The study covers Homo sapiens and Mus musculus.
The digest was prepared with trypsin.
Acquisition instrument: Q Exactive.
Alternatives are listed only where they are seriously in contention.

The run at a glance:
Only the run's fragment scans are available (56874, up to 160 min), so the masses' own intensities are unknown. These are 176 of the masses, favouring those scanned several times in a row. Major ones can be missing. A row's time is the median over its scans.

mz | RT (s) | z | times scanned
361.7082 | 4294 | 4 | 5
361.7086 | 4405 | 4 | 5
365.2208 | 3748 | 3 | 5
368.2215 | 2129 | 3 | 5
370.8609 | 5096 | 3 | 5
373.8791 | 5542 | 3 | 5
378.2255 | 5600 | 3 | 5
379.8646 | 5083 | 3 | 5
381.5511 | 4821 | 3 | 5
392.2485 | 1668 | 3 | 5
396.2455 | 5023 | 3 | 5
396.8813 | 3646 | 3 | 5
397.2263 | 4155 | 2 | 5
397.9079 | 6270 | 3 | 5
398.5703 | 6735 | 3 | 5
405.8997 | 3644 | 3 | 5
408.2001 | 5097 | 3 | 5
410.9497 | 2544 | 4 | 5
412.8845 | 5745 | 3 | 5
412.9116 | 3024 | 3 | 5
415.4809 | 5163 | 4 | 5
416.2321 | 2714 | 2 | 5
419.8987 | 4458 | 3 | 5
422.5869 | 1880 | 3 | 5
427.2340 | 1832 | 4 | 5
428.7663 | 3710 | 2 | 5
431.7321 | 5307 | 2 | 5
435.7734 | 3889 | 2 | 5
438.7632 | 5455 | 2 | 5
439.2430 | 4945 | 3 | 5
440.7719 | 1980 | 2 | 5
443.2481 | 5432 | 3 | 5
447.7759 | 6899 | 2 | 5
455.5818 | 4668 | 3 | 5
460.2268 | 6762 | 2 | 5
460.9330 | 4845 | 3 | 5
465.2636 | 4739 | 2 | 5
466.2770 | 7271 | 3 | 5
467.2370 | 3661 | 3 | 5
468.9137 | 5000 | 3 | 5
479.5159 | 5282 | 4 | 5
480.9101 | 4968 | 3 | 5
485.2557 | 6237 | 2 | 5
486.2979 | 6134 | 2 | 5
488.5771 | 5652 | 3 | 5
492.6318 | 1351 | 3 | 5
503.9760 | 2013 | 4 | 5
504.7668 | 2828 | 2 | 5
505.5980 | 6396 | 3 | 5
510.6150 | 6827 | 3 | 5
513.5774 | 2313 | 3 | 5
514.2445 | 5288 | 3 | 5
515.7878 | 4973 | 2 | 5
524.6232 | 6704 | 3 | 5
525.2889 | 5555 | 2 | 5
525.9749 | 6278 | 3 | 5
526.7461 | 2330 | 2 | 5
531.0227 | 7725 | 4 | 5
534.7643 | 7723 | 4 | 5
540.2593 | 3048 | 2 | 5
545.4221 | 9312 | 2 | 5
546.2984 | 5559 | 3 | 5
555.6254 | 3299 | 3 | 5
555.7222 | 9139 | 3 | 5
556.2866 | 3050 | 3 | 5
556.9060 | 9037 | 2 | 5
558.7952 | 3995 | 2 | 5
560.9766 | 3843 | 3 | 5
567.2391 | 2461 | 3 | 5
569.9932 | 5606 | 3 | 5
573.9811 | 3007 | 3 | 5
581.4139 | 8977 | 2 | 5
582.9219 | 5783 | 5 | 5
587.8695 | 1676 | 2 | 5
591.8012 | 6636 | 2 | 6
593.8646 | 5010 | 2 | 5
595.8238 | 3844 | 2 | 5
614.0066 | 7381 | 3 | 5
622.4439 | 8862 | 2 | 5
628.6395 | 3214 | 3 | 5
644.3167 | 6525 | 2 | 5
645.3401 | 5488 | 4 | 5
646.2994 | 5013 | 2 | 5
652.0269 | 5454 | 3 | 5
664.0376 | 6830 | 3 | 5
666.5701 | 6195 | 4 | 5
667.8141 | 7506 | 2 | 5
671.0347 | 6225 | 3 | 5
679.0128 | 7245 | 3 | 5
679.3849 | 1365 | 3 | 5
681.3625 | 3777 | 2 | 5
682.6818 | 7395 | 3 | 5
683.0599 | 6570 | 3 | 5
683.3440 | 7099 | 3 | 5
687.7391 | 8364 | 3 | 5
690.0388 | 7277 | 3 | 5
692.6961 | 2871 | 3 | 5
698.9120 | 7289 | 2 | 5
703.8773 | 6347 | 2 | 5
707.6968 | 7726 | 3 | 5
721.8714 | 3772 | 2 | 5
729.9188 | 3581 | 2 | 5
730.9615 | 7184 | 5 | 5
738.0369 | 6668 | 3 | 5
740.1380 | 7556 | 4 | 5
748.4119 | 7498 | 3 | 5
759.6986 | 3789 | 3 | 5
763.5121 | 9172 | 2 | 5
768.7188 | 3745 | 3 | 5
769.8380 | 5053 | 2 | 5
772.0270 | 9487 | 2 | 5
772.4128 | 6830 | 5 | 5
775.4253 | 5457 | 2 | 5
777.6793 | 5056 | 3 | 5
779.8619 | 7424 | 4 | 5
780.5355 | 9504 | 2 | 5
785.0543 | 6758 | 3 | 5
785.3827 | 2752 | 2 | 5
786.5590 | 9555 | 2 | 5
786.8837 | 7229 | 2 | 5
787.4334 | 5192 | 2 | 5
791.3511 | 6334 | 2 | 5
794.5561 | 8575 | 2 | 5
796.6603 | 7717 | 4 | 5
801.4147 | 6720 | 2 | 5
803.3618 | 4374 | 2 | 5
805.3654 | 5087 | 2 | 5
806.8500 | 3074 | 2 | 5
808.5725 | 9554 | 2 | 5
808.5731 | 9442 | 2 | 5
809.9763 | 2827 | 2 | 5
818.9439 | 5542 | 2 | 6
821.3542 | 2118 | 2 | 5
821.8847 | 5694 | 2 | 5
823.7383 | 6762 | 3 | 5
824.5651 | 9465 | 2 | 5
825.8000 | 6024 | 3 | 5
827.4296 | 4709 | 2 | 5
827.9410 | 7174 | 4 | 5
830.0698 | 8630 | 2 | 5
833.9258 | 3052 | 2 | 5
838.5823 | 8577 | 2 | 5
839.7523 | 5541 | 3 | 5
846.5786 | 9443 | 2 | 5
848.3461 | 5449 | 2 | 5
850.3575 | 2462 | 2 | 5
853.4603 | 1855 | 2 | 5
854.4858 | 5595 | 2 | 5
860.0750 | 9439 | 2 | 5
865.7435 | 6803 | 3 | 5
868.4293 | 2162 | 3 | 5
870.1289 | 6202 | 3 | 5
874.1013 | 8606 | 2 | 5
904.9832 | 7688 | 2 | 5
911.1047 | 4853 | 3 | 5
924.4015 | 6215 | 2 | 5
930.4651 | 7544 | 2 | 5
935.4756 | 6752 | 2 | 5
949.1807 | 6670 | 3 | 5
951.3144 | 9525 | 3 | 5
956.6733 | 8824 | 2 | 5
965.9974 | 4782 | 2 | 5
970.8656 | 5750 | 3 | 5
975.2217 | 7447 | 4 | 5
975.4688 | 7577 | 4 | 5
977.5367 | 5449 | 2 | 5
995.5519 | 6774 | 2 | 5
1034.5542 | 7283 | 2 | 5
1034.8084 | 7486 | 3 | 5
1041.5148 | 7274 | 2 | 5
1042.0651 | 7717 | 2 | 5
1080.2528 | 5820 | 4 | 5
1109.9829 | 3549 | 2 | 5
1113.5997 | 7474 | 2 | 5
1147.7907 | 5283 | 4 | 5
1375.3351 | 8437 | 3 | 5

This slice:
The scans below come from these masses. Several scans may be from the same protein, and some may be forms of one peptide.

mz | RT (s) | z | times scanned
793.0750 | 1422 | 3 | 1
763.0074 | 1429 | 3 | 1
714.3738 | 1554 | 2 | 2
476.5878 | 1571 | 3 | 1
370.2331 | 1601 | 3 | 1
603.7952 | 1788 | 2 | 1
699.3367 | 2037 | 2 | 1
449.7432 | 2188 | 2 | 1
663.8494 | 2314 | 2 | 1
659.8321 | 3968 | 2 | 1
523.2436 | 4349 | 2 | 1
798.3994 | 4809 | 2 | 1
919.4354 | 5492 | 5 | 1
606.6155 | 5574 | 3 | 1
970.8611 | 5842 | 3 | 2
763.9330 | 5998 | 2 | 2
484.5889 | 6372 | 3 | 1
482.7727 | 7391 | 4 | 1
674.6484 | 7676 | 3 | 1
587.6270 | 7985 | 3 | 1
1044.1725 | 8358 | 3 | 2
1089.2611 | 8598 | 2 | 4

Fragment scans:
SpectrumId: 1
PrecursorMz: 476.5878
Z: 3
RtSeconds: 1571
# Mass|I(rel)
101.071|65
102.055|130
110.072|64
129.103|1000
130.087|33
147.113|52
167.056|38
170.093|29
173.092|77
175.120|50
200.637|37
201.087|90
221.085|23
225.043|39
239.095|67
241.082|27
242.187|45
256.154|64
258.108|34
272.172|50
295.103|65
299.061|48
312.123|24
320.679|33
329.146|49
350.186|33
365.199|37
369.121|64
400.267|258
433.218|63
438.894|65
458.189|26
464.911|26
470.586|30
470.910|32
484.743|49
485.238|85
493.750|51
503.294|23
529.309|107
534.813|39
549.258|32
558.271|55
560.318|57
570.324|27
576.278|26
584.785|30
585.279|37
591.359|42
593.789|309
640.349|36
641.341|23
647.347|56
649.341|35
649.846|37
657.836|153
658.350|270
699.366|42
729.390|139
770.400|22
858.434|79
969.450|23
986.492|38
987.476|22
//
Sequence: LKAEQEAEEPRK (99%)
From: SH2 domain-containing protein 4A (SH2D4A, Q9H788)
Ions assigned:
101.071 → imm(Q)
102.055 → imm(E)
129.103 → y_1-H2O
130.087 → y_1-NH3
147.113 → y_1
173.092 → int(AE-CO)
200.637 → y_3++
201.087 → int(AE)
242.187 → b_2
256.154 → y_4-H2O++
258.108 → int(EQ)
329.146 → int(AEQ)
350.186 → b_6++
365.199 → y_6++
400.267 → y_3
438.894 → y_11+++
458.189 → int(AEQE)
470.586 → parent-H2O+++
470.910 → parent-NH3+++
484.743 → y_8-H2O++
485.238 → y_8-NH3++
493.750 → y_8++
529.309 → y_4
558.271 → y_9++
570.324 → b_5
584.785 → y_10-H2O++
585.279 → y_10-NH3++
593.789 → y_10++
657.836 → y_11++
658.350 → y_5
699.366 → b_6
729.390 → y_6
770.400 → b_7
858.434 → y_7
986.492 → y_8

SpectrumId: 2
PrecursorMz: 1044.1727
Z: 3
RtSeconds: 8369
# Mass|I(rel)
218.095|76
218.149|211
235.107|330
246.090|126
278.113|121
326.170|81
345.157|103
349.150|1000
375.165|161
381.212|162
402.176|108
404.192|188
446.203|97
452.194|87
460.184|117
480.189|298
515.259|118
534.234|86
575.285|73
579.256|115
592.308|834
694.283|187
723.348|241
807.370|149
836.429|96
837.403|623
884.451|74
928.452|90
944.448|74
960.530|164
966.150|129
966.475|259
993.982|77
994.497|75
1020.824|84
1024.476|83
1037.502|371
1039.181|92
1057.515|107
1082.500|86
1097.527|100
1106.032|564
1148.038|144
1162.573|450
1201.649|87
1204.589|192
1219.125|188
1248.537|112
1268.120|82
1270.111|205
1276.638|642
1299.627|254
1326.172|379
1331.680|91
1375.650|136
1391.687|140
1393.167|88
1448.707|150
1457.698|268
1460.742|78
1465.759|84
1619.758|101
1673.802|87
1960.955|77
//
Sequence: AYNMVDIIHSVVDEREFFEIMPNYAK (99%)
From: Propionyl-CoA carboxylase beta chain, mitochondrial (PCCB, P05166)
Ions assigned:
218.095 → int(NM-CO)
218.149 → y_2
235.107 → b_2
246.090 → int(NM)
278.113 → int(YN)
345.157 → int(NMV)
349.150 → b_3
375.165 → int(PNY)
381.212 → y_3
446.203 → int(PNYA)
452.194 → a_4
460.184 → int(NMVD)
480.189 → b_4
575.285 → y_5-NH3
579.256 → b_5
592.308 → y_5
694.283 → b_6
723.348 → y_6
807.370 → b_7
836.429 → y_7
837.403 → y_13++
944.448 → y_15++
993.982 → y_16++
1037.502 → y_17++
1057.515 → b_9
1097.527 → y_18-NH3++
1106.032 → y_18++
1148.038 → b_19++
1162.573 → y_19++
1204.589 → b_20++
1219.125 → y_20++
1268.120 → y_21-NH3++
1270.111 → b_21++
1276.638 → y_21++
1326.172 → y_22++
1375.650 → b_23++
1391.687 → y_23++
1448.707 → y_24++
1457.698 → b_13
1673.802 → y_13

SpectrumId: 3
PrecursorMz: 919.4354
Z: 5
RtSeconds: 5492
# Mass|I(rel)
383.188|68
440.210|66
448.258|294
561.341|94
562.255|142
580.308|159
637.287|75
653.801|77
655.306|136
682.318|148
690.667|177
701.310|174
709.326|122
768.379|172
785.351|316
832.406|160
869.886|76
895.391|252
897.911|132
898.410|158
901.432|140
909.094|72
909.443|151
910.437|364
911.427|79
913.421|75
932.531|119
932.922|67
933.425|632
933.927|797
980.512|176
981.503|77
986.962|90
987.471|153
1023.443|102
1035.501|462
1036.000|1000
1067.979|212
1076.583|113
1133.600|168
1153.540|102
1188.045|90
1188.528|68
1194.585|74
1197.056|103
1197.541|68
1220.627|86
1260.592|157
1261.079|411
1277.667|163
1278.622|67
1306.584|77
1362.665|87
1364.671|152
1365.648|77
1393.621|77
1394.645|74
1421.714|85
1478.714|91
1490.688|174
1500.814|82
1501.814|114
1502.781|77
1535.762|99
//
Sequence: no reliable match

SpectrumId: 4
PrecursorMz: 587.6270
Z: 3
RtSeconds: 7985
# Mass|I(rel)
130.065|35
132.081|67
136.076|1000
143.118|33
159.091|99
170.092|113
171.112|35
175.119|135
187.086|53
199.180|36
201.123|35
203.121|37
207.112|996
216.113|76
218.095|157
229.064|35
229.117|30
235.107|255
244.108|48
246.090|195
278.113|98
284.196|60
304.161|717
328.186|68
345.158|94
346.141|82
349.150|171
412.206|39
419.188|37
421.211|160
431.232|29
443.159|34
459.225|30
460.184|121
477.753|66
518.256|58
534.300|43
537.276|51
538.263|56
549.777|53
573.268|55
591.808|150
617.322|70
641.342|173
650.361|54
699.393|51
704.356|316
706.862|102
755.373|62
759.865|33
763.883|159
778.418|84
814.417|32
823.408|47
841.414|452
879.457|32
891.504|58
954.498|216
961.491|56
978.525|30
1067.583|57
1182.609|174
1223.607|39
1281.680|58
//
Compared with scan 2, this peptide measures about 1369.64 Da lighter. Recurring here: that scan's b_2 and b_3. Shifted by that mass, divided by the ion's charge: scan 2's y_13 to 304.161 (y_2 here), y_18++ to 421.211 (y_7++ here), y_19++ to 477.753 (y_8++ here), y_20++ to 534.300 (y_9++ here), y_21++ to 591.808 (y_10++ here).
Sequence: AYNMVDIIHSVVDER (99%)
From: Propionyl-CoA carboxylase beta chain, mitochondrial (PCCB, P05166)
Ions assigned:
136.076 → imm(Y)
175.119 → y_1
201.123 → int(DI-CO)
207.112 → a_2
218.095 → int(NM-CO)
229.117 → int(DI)
235.107 → b_2
246.090 → int(NM)
278.113 → int(YN)
304.161 → y_2
328.186 → int(VDI)
345.158 → int(NMV)
346.141 → int(MVD)
349.150 → b_3
412.206 → y_7-H2O++
419.188 → y_3
421.211 → y_7++
459.225 → int(MVDI)
460.184 → int(NMVD)
477.753 → y_8++
518.256 → y_4
534.300 → y_9++
591.808 → y_10++
617.322 → y_5
641.342 → y_11++
704.356 → y_6
706.862 → y_12++
755.373 → y_13-NH3++
763.883 → y_13++
823.408 → y_7-H2O
841.414 → y_7
954.498 → y_8
1067.583 → y_9
1182.609 → y_10
1281.680 → y_11

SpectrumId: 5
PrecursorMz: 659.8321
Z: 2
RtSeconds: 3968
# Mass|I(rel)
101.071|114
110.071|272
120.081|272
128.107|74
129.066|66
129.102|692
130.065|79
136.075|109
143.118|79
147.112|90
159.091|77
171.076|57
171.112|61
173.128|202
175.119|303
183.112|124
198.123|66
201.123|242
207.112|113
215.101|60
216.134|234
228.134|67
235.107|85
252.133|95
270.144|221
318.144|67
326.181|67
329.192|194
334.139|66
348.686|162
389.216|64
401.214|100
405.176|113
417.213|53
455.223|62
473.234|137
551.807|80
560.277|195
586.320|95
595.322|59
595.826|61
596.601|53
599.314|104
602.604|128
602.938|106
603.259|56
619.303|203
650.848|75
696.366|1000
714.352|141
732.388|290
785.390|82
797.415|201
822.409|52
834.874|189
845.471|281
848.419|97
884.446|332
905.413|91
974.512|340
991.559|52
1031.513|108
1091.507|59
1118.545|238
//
Sequence: VTSFSTPPTPER (90%)
From: Uncharacterized protein KIAA0930 (KIAA0930, Q6ICG6) (or a close relative)
Ions assigned:
120.081 → imm(F)
173.128 → a_2
175.119 → y_1
183.112 → b_2-H2O
201.123 → b_2
270.144 → b_3-H2O
348.686 → y_6++
401.214 → y_3
417.213 → b_4-H2O
599.314 → y_5
696.366 → y_6
797.415 → y_7
884.446 → y_8
1031.513 → y_9
1118.545 → y_10

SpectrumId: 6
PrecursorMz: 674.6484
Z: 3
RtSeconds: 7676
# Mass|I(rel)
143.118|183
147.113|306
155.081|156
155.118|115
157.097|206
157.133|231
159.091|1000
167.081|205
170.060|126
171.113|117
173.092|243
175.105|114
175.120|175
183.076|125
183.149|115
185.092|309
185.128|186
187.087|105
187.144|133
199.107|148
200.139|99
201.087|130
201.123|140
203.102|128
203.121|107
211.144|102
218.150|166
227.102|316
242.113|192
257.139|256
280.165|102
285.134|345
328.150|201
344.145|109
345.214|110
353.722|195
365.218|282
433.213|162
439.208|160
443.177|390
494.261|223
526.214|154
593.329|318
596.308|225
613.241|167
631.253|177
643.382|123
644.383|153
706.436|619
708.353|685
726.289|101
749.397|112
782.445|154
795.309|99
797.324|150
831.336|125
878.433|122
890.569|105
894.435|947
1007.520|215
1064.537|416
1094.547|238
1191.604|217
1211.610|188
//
Sequence: EAPETDTSPSLWDVEFAK (99%)
From: Small ribosomal subunit protein mS31 (MRPS31, Q92665)
Ions assigned:
147.113 → y_1
157.097 → int(SP-CO)
159.091 → imm(W)
167.081 → int(SP-H2O)
173.092 → a_2
183.076 → b_2-H2O
185.092 → int(SP)
199.107 → int(PE-CO)
200.139 → y_2-H2O
201.087 → b_2
201.123 → y_2-NH3
218.150 → y_2
227.102 → int(PE)
328.150 → int(PET)
344.145 → int(DVE)
365.218 → y_3
439.208 → y_7-NH3++
443.177 → int(PETD)
494.261 → y_4
593.329 → y_5
596.308 → y_10++
631.253 → int(PETDTS)
708.353 → y_6
726.289 → b_7-H2O
831.336 → b_8
894.435 → y_7
1007.520 → y_8
1094.547 → y_9
1191.604 → y_10

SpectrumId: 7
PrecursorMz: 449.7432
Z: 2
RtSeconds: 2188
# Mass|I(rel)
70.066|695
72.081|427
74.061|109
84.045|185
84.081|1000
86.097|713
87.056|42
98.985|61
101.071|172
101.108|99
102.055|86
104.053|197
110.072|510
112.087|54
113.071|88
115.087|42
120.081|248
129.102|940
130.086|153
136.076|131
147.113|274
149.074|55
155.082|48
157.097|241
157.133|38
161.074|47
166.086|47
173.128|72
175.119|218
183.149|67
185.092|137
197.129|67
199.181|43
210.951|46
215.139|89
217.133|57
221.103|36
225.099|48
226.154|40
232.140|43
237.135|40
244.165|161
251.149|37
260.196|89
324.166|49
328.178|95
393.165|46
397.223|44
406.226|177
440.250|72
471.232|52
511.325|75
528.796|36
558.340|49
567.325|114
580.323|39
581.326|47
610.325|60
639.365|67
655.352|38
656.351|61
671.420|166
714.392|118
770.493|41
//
Sequence: SPFSVHPK (99%)
From: DNA primase small subunit (PRIM1, P49642)
Ions assigned:
70.066 → imm(P)
72.081 → imm(V)
84.081 → imm(K-NH3)
101.108 → imm(K)
110.072 → imm(H)
120.081 → imm(F)
129.102 → y_1-H2O
130.086 → y_1-NH3
147.113 → y_1
157.097 → a_2
185.092 → b_2
226.154 → y_2-H2O
232.140 → y_4-NH3++
244.165 → y_2
324.166 → int(SVH)
397.223 → y_7-H2O++
406.226 → y_7++
471.232 → int(FSVH)
567.325 → y_5
714.392 → y_6

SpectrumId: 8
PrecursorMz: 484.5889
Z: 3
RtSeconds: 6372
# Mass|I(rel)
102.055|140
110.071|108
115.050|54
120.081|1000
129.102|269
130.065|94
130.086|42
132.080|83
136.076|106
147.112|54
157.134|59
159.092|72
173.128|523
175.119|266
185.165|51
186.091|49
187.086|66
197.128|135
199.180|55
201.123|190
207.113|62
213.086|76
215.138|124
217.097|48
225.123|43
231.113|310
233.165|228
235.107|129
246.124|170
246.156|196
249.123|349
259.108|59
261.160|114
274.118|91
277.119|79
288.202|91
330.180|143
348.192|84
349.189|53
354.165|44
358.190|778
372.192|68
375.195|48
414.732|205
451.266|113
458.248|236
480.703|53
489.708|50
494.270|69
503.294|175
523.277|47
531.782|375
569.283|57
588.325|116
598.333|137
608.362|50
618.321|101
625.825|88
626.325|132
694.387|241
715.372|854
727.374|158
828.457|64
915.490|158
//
Sequence: EFLFSLPDKEAR (99%)
From: ATPase family AAA domain-containing protein 2 (ATAD2, Q6PL18)
Ions assigned:
102.055 → a_1
120.081 → imm(F)
173.128 → int(SL-CO)
175.119 → y_1
201.123 → int(SL)
207.113 → int(FS-CO)
213.086 → int(PD)
217.097 → int(FS-H2O)
233.165 → int(FL-CO)
235.107 → int(FS)
246.156 → y_2
249.123 → a_2
259.108 → b_2-H2O
261.160 → int(FL)
277.119 → b_2
330.180 → int(LFS-H2O)
348.192 → int(LFS)
349.189 → y_6-H2O++
358.190 → y_6++
372.192 → b_3-H2O
375.195 → y_3
414.732 → y_7++
458.248 → y_8++
503.294 → y_4
531.782 → y_9++
588.325 → y_10++
618.321 → y_5
715.372 → y_6
828.457 → y_7
915.490 → y_8

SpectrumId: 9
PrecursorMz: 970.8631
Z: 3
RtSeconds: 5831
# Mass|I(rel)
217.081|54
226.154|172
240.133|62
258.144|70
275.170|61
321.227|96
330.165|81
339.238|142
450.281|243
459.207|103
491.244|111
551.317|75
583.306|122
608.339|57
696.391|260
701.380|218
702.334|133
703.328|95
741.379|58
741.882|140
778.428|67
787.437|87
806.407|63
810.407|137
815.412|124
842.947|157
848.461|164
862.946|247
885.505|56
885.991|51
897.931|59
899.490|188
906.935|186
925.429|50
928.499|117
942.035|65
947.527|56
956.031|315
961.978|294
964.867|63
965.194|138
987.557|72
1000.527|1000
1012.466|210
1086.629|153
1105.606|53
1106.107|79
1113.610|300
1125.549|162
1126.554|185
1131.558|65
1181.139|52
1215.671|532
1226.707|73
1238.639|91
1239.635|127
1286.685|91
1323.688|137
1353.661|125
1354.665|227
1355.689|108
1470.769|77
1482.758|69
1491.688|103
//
Sequence: KPLPDHVSIVEPKDEILPTTPISEQK (99%)
From: Small ribosomal subunit protein uS3 (RPS3, P23396)
Ions assigned:
217.081 → int(SE)
226.154 → b_2
258.144 → y_2-NH3
275.170 → y_2
321.227 → b_3-H2O
330.165 → int(ISE)
339.238 → b_3
491.244 → y_4
551.317 → b_5
583.306 → int(PKDEI)
608.339 → b_11++
696.391 → int(PKDEIL)
701.380 → y_6
778.428 → b_14++
787.437 → b_7
842.947 → b_15++
848.461 → y_15++
899.490 → b_16++
947.527 → b_17-NH3++
956.031 → b_17++
964.867 → parent-H2O+++
965.194 → parent-NH3+++
987.557 → b_9
1000.527 → y_9
1086.629 → b_10
1105.606 → b_20++
1106.107 → b_20++ M+1
1113.610 → y_10
1215.671 → b_11
1226.707 → y_11
1286.685 → y_23++
1470.769 → y_13

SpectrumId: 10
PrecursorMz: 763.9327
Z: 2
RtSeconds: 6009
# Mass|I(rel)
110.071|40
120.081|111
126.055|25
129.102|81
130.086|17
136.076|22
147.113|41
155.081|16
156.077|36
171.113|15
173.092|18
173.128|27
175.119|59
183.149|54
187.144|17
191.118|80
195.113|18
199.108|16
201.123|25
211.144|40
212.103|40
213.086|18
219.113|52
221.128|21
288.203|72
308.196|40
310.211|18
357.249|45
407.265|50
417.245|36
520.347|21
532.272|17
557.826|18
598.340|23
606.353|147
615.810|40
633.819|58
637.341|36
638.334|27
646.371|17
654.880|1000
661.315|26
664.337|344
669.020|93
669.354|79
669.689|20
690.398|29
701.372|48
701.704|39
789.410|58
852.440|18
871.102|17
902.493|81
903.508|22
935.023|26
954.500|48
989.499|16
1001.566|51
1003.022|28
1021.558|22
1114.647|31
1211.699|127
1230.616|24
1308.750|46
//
Sequence: FAPPLVIKEDELR (99%)
From: Ornithine aminotransferase, mitochondrial (OAT, P04181)
Ions assigned:
120.081 → imm(F)
175.119 → y_1
183.149 → int(PL-CO)
191.118 → a_2
195.113 → int(PP)
211.144 → int(PL)
219.113 → b_2
288.203 → y_2
308.196 → int(PPL)
310.211 → int(PLV)
407.265 → int(PPLV)
417.245 → y_3
520.347 → int(PPLVI)
532.272 → y_4
557.826 → y_9++
606.353 → y_10++
646.371 → y_11-NH3++
654.880 → y_11++
661.315 → y_5
690.398 → y_12++
789.410 → y_6
902.493 → y_7
1001.566 → y_8
1114.647 → y_9
1211.699 → y_10
1308.750 → y_11

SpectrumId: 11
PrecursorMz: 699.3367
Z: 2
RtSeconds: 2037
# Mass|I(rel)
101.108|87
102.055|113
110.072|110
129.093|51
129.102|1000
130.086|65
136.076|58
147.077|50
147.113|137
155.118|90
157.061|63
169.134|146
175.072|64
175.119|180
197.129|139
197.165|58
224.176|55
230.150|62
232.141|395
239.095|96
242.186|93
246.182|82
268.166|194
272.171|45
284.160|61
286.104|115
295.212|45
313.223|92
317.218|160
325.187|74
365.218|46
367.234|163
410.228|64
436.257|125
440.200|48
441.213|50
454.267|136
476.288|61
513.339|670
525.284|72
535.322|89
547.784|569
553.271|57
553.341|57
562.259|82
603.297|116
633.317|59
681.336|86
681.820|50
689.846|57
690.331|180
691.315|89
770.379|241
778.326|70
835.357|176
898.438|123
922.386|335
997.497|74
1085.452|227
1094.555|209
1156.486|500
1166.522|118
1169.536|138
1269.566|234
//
Sequence: KLAYSGSESGADGR (99%)
From: Uncharacterized protein KIAA0930 (KIAA0930, Q6ICG6)
Ions assigned:
101.108 → a_1
102.055 → imm(E)
136.076 → imm(Y)
175.119 → y_1
224.176 → b_2-H2O
232.141 → y_2
242.186 → b_2
295.212 → b_3-H2O
313.223 → b_3
476.288 → b_4
562.259 → y_6
690.331 → parent-H2O++
778.326 → y_8
835.357 → y_9
922.386 → y_10
1085.452 → y_11
1156.486 → y_12
1166.522 → b_12
1269.566 → y_13

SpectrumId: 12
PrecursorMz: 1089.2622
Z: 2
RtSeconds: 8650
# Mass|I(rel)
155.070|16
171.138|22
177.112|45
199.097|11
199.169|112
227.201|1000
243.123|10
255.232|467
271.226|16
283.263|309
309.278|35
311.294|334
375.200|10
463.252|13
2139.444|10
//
Sequence: no reliable match

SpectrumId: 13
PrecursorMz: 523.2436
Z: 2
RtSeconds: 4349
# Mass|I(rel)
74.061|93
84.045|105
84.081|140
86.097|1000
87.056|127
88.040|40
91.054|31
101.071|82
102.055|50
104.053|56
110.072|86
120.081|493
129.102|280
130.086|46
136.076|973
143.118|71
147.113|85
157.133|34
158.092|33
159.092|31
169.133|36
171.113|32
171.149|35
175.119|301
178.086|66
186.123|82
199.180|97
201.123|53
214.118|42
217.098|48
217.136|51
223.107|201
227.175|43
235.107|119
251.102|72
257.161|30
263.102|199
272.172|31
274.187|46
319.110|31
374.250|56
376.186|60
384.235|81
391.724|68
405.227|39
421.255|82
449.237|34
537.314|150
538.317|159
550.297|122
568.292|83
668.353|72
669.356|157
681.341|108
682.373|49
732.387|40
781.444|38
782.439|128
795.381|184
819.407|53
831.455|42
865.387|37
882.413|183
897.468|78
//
Sequence: YSNMEFVR (99%)
From: Uncharacterized protein KIAA0930 (KIAA0930, Q6ICG6)
Ions assigned:
84.045 → imm(E-H2O)
87.056 → imm(N)
102.055 → imm(E)
104.053 → imm(M)
120.081 → imm(F)
136.076 → imm(Y)
158.092 → y_1-NH3
175.119 → y_1
223.107 → a_2
251.102 → b_2
257.161 → y_2-NH3
274.187 → y_2
376.186 → int(EFV)
421.255 → y_3
550.297 → y_4
681.341 → y_5
795.381 → y_6
865.387 → y_7-NH3
882.413 → y_7

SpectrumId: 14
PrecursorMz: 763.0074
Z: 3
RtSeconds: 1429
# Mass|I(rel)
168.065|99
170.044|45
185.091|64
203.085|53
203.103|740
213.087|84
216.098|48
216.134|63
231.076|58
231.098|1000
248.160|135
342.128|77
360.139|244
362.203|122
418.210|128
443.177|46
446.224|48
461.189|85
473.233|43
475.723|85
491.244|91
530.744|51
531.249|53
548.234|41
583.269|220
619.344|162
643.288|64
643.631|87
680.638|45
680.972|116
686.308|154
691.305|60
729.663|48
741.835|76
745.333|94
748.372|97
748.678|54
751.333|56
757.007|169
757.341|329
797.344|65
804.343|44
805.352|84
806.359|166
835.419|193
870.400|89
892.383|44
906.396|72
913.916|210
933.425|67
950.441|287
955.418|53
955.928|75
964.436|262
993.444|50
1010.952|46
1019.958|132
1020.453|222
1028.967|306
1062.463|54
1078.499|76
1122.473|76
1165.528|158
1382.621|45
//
Sequence: TEETSKETSESQDSEKENTK (99%)
From: Small ribosomal subunit protein mS31 (MRPS31, Q92665)
Ions assigned:
203.103 → a_2
213.087 → b_2-H2O
216.098 → int(SQ)
216.134 → int(SK)
231.098 → b_2
248.160 → y_2
342.128 → b_3-H2O
360.139 → b_3
362.203 → y_3
418.210 → y_7++
443.177 → b_4-H2O
446.224 → int(ETSK)
461.189 → b_4
473.233 → y_4-H2O
475.723 → y_8++
491.244 → y_4
530.744 → y_9-H2O++
531.249 → y_9-NH3++
583.269 → y_10++
619.344 → y_5
686.308 → y_18+++
691.305 → y_12++
741.835 → y_13++
748.372 → y_6
757.007 → parent-H2O+++
757.341 → parent-NH3+++
797.344 → y_14-H2O++
805.352 → b_7
806.359 → y_14++
835.419 → y_7
870.400 → y_15++
906.396 → b_8
913.916 → y_16++
933.425 → y_8-NH3
950.441 → y_8
955.418 → y_17-H2O++
955.928 → y_17-NH3++
964.436 → y_17++
993.444 → b_9
1019.958 → y_18-H2O++
1020.453 → y_18-NH3++
1028.967 → y_18++
1078.499 → y_9
1122.473 → b_10
1165.528 → y_10

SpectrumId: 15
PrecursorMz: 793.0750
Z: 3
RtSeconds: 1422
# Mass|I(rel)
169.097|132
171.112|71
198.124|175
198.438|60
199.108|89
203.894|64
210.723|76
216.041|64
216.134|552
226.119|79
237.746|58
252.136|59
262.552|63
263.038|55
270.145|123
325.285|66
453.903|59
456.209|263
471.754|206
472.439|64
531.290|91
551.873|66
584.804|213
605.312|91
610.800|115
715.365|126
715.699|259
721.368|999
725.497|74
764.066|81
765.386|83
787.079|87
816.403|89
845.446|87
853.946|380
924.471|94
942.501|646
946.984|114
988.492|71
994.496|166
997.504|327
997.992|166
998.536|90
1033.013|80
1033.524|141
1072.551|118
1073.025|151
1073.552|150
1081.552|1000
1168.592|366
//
Sequence: SKPATGEPQKGQPEPAKDQQQK (90%)
From: RNA-binding protein 28 (RBM28, Q9NW13)
Ions assigned:
169.097 → int(PA)
198.124 → b_2-H2O
199.108 → b_2-NH3
216.134 → b_2
226.119 → int(PQ)
252.136 → int(PAT-H2O)
270.145 → int(PAT)
456.209 → int(PATGE)
471.754 → y_8++
531.290 → y_4
584.804 → y_10++
605.312 → b_12++
721.368 → y_20+++
764.066 → y_21+++
787.079 → parent-H2O+++
845.446 → y_7
853.946 → y_15++
924.471 → y_8-H2O
942.501 → y_8
946.984 → y_17++
988.492 → y_18-H2O++
997.504 → y_18++
1033.013 → y_19++
1072.551 → y_20-H2O++
1073.025 → y_20-NH3++
1081.552 → b_11
1168.592 → y_10

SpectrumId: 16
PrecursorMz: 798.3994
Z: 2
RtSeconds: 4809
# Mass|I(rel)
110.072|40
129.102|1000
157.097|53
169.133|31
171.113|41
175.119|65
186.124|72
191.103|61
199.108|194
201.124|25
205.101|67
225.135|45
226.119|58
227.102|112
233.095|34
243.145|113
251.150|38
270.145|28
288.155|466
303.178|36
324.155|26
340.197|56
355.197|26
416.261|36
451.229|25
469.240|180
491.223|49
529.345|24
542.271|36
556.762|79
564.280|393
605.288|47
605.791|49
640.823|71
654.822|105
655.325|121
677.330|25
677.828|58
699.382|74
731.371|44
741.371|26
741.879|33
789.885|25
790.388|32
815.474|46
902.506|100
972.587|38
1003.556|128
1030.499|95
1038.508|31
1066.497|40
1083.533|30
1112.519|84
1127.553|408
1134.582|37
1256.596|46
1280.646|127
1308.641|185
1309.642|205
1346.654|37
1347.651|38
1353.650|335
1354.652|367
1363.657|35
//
Sequence: no peptide assigned

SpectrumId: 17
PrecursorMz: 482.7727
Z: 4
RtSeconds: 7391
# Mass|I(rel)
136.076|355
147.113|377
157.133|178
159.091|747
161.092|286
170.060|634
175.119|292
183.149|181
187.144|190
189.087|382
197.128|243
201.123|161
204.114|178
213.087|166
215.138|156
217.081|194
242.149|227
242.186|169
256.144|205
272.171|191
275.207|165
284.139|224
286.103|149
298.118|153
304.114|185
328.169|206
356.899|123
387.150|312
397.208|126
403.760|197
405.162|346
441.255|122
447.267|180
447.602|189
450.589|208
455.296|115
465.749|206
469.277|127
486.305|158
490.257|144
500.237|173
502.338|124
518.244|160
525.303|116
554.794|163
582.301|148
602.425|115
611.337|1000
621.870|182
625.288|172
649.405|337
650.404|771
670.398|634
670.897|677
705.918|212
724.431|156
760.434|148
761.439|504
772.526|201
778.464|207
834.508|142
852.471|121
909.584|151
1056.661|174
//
Sequence: TSDTIAPWFHGILTLKK (99%)
From: SH2 domain-containing protein 4A (SH2D4A, Q9H788)
Ions assigned:
147.113 → y_1
159.091 → imm(W)
161.092 → a_2
189.087 → b_2
275.207 → y_2
286.103 → b_3-H2O
304.114 → b_3
387.150 → b_4-H2O
405.162 → b_4
447.267 → y_11+++
447.602 → y_11+++ M+1
455.296 → y_8++
500.237 → b_5-H2O
518.244 → b_5
602.425 → y_5
621.870 → y_10++
625.288 → int(PWFHG)
670.398 → y_11++
670.897 → y_11++ M+1
705.918 → y_12++
772.526 → y_7
909.584 → y_8
1056.661 → y_9

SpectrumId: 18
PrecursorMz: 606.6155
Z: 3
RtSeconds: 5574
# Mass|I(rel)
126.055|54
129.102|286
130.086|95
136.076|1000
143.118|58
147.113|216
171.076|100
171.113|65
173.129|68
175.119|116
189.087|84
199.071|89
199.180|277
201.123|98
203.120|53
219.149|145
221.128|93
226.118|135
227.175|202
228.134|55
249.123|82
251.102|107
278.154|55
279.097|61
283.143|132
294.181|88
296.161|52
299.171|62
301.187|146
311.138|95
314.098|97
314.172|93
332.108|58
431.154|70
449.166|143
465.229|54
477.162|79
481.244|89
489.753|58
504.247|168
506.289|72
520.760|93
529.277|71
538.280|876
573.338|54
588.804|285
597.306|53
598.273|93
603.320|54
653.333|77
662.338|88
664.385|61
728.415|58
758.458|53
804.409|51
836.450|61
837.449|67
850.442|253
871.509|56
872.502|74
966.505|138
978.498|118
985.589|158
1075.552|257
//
Sequence: ESDYFTPQGEFRVDK (99%)
From: Dolichyl-diphosphooligosaccharide--protein glycosyltransferase subunit STT3B (STT3B, Q8TCJ2)
Ions assigned:
129.102 → y_1-H2O
130.086 → y_1-NH3
136.076 → imm(Y)
147.113 → y_1
189.087 → a_2
199.071 → b_2-H2O
221.128 → int(FT-CO)
226.118 → int(PQ)
249.123 → int(FT)
251.102 → int(DY-CO)
279.097 → int(DY)
283.143 → int(YF-CO)
311.138 → int(YF)
314.098 → b_3-H2O
332.108 → b_3
477.162 → b_4-H2O
481.244 → y_8-NH3++
489.753 → y_8++
529.277 → y_9-H2O++
538.280 → y_9++
588.804 → y_10++
653.333 → y_11-H2O++
662.338 → y_11++
850.442 → y_7
978.498 → y_8
1075.552 → y_9

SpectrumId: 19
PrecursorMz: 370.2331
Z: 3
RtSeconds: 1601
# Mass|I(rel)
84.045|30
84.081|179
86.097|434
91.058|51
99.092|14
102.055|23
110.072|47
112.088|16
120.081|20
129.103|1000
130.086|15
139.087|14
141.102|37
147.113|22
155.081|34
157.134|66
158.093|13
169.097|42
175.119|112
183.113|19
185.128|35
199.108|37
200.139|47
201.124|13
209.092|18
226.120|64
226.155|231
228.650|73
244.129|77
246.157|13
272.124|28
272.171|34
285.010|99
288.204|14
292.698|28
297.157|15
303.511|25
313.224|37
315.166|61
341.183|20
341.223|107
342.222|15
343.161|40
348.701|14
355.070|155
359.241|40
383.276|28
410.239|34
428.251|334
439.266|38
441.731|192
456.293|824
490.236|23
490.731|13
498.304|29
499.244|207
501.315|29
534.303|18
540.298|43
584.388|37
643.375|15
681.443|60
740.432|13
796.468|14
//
Sequence: LAKDPKPAIR (99%)
From: Nondiscriminating glutamyl-tRNA synthetase EARS2, mitochondrial (EARS2, Q5JPH6)
Ions assigned:
84.081 → imm(K-NH3)
86.097 → imm(L/I)
112.088 → imm(R-NH3)
141.102 → int(PA-CO)
157.134 → a_2
158.093 → y_1-NH3
169.097 → int(PA)
175.119 → y_1
185.128 → b_2
200.139 → int(AK)
226.155 → int(PK)
228.650 → y_4++
244.129 → int(KD)
288.204 → y_2
292.698 → y_5++
313.224 → b_3
315.166 → int(AKD)
341.183 → int(KDP)
341.223 → y_6++
359.241 → y_3
410.239 → b_4-H2O
428.251 → b_4
439.266 → y_4-NH3
456.293 → y_4
498.304 → y_9++
584.388 → y_5
681.443 → y_6
796.468 → y_7

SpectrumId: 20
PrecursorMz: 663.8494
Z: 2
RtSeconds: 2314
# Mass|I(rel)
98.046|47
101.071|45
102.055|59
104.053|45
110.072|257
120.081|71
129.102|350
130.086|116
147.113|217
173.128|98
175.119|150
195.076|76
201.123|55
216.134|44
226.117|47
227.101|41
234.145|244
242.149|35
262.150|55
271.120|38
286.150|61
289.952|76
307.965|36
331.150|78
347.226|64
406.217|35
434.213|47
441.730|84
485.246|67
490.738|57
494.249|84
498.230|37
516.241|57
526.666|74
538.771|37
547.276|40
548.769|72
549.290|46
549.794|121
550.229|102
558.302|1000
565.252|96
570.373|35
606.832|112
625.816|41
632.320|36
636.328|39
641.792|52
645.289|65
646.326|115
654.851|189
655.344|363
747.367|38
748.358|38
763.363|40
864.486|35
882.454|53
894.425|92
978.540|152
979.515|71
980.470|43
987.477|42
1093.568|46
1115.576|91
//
Sequence: NPHNDRFVLSK (99%)
From: Transketolase (TKT, P29401)
Ions assigned:
110.072 → imm(H)
120.081 → imm(F)
129.102 → y_1-H2O
130.086 → y_1-NH3
147.113 → y_1
173.128 → int(LS-CO)
195.076 → b_2-NH3
201.123 → int(LS)
216.134 → y_2-H2O
234.145 → y_2
331.150 → b_3-H2O
347.226 → y_3
490.738 → b_8++
538.771 → b_9-NH3++
547.276 → b_9++
549.290 → y_9-H2O++
549.794 → y_9-NH3++
558.302 → y_9++
606.832 → y_10++
654.851 → parent-H2O++
655.344 → parent-NH3++
864.486 → y_7
978.540 → y_8
980.470 → b_8
1093.568 → b_9
1115.576 → y_9

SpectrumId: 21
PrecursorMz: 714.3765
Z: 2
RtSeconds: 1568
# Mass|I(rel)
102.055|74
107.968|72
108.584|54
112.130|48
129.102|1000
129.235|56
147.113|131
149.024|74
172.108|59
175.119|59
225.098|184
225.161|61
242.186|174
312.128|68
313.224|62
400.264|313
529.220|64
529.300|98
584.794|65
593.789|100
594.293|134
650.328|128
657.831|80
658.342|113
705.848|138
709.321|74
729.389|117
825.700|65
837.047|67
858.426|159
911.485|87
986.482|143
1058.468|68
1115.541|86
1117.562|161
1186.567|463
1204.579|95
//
Same neutral mass as scan 1, in a different charge state and at about the same time. Shared peaks include that scan's y_3, y_4, y_5, y_6, y_7, y_8, y_10++ and y_11++.
Sequence: LKAEQEAEEPRK (99%)
From: SH2 domain-containing protein 4A (SH2D4A, Q9H788)
Ions assigned:
102.055 → imm(E)
129.102 → y_1-H2O
147.113 → y_1
225.161 → b_2-NH3
242.186 → b_2
313.224 → b_3
400.264 → y_3
529.300 → y_4
584.794 → y_10-H2O++
593.789 → y_10++
594.293 → y_10++ M+1
657.831 → y_11++
658.342 → y_5
729.389 → y_6
858.426 → y_7
986.482 → y_8
1115.541 → y_9
1186.567 → y_10

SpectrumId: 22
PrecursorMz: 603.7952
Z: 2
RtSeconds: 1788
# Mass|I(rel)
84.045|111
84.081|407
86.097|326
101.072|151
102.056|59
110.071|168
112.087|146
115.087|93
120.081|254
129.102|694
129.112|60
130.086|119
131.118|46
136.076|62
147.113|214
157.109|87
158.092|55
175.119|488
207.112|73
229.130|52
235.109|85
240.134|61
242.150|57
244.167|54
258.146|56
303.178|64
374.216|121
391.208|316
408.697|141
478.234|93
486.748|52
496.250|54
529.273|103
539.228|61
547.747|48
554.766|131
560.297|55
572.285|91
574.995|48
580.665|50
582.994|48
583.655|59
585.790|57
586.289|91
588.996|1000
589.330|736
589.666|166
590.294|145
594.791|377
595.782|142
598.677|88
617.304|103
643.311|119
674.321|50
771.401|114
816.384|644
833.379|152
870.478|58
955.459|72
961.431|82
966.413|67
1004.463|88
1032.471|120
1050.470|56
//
Sequence: FSRPESEQAR (99%)
From: DNA-directed RNA polymerase III subunit RPC5 (POLR3E, Q9NVU0)
Ions assigned:
84.045 → imm(E-H2O)
101.072 → imm(Q)
102.056 → imm(E)
112.087 → imm(R-NH3)
120.081 → imm(F)
129.112 → imm(R)
157.109 → y_1-H2O
158.092 → y_1-NH3
175.119 → y_1
207.112 → a_2
229.130 → y_2-NH3
235.109 → b_2
374.216 → y_3
391.208 → b_3
408.697 → y_7++
478.234 → y_8-NH3++
486.748 → y_8++
572.285 → y_5-H2O
590.294 → y_5
594.791 → parent-H2O++
617.304 → b_5
816.384 → y_7
833.379 → b_7
955.459 → y_8-NH3
961.431 → b_8
1032.471 → b_9

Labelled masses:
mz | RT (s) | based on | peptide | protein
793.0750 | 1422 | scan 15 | SKPATGEPQKGQPEPAKDQQQK | RBM28
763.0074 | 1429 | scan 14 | TEETSKETSESQDSEKENTK | MRPS31
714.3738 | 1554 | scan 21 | LKAEQEAEEPRK | SH2D4A
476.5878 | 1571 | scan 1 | LKAEQEAEEPRK | SH2D4A
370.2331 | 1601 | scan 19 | LAKDPKPAIR | EARS2
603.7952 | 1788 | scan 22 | FSRPESEQAR | POLR3E
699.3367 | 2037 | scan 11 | KLAYSGSESGADGR | KIAA0930
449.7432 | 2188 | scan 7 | SPFSVHPK | PRIM1
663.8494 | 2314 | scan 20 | NPHNDRFVLSK | TKT
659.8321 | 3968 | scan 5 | VTSFSTPPTPER | KIAA0930 (or a close relative)
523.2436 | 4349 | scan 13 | YSNMEFVR | KIAA0930
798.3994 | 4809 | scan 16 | unknown | -
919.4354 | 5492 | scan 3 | unknown | -
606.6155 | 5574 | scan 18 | ESDYFTPQGEFRVDK | STT3B
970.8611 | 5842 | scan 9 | KPLPDHVSIVEPKDEILPTTPISEQK | RPS3
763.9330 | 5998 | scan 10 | FAPPLVIKEDELR | OAT
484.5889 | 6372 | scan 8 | EFLFSLPDKEAR | ATAD2
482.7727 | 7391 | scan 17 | TSDTIAPWFHGILTLKK | SH2D4A
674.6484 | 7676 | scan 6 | EAPETDTSPSLWDVEFAK | MRPS31
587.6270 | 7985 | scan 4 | AYNMVDIIHSVVDER | PCCB
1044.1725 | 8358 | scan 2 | AYNMVDIIHSVVDEREFFEIMPNYAK | PCCB
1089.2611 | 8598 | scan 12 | unknown | -

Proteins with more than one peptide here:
- Scans 1, 17 and 21: 2 peptides of SH2 domain-containing protein 4A (SH2D4A, Q9H788). These scans cover residues 104-115 and 340-356 of its 454 residues.
- Scans 2 and 4: 2 peptides of Propionyl-CoA carboxylase beta chain, mitochondrial (PCCB, P05166). These scans cover residues 313-338 of its 539 residues.
- Scans 5, 11 and 13: 3 peptides of Uncharacterized protein KIAA0930 (KIAA0930, Q6ICG6). These scans cover residues 58-71, 237-244 and 285-296 of its 404 residues. 1 of the peptides could also come from a close relative.
- Scans 6 and 14: 2 peptides of Small ribosomal subunit protein mS31 (MRPS31, Q92665). These scans cover residues 77-96 and 267-284 of its 395 residues.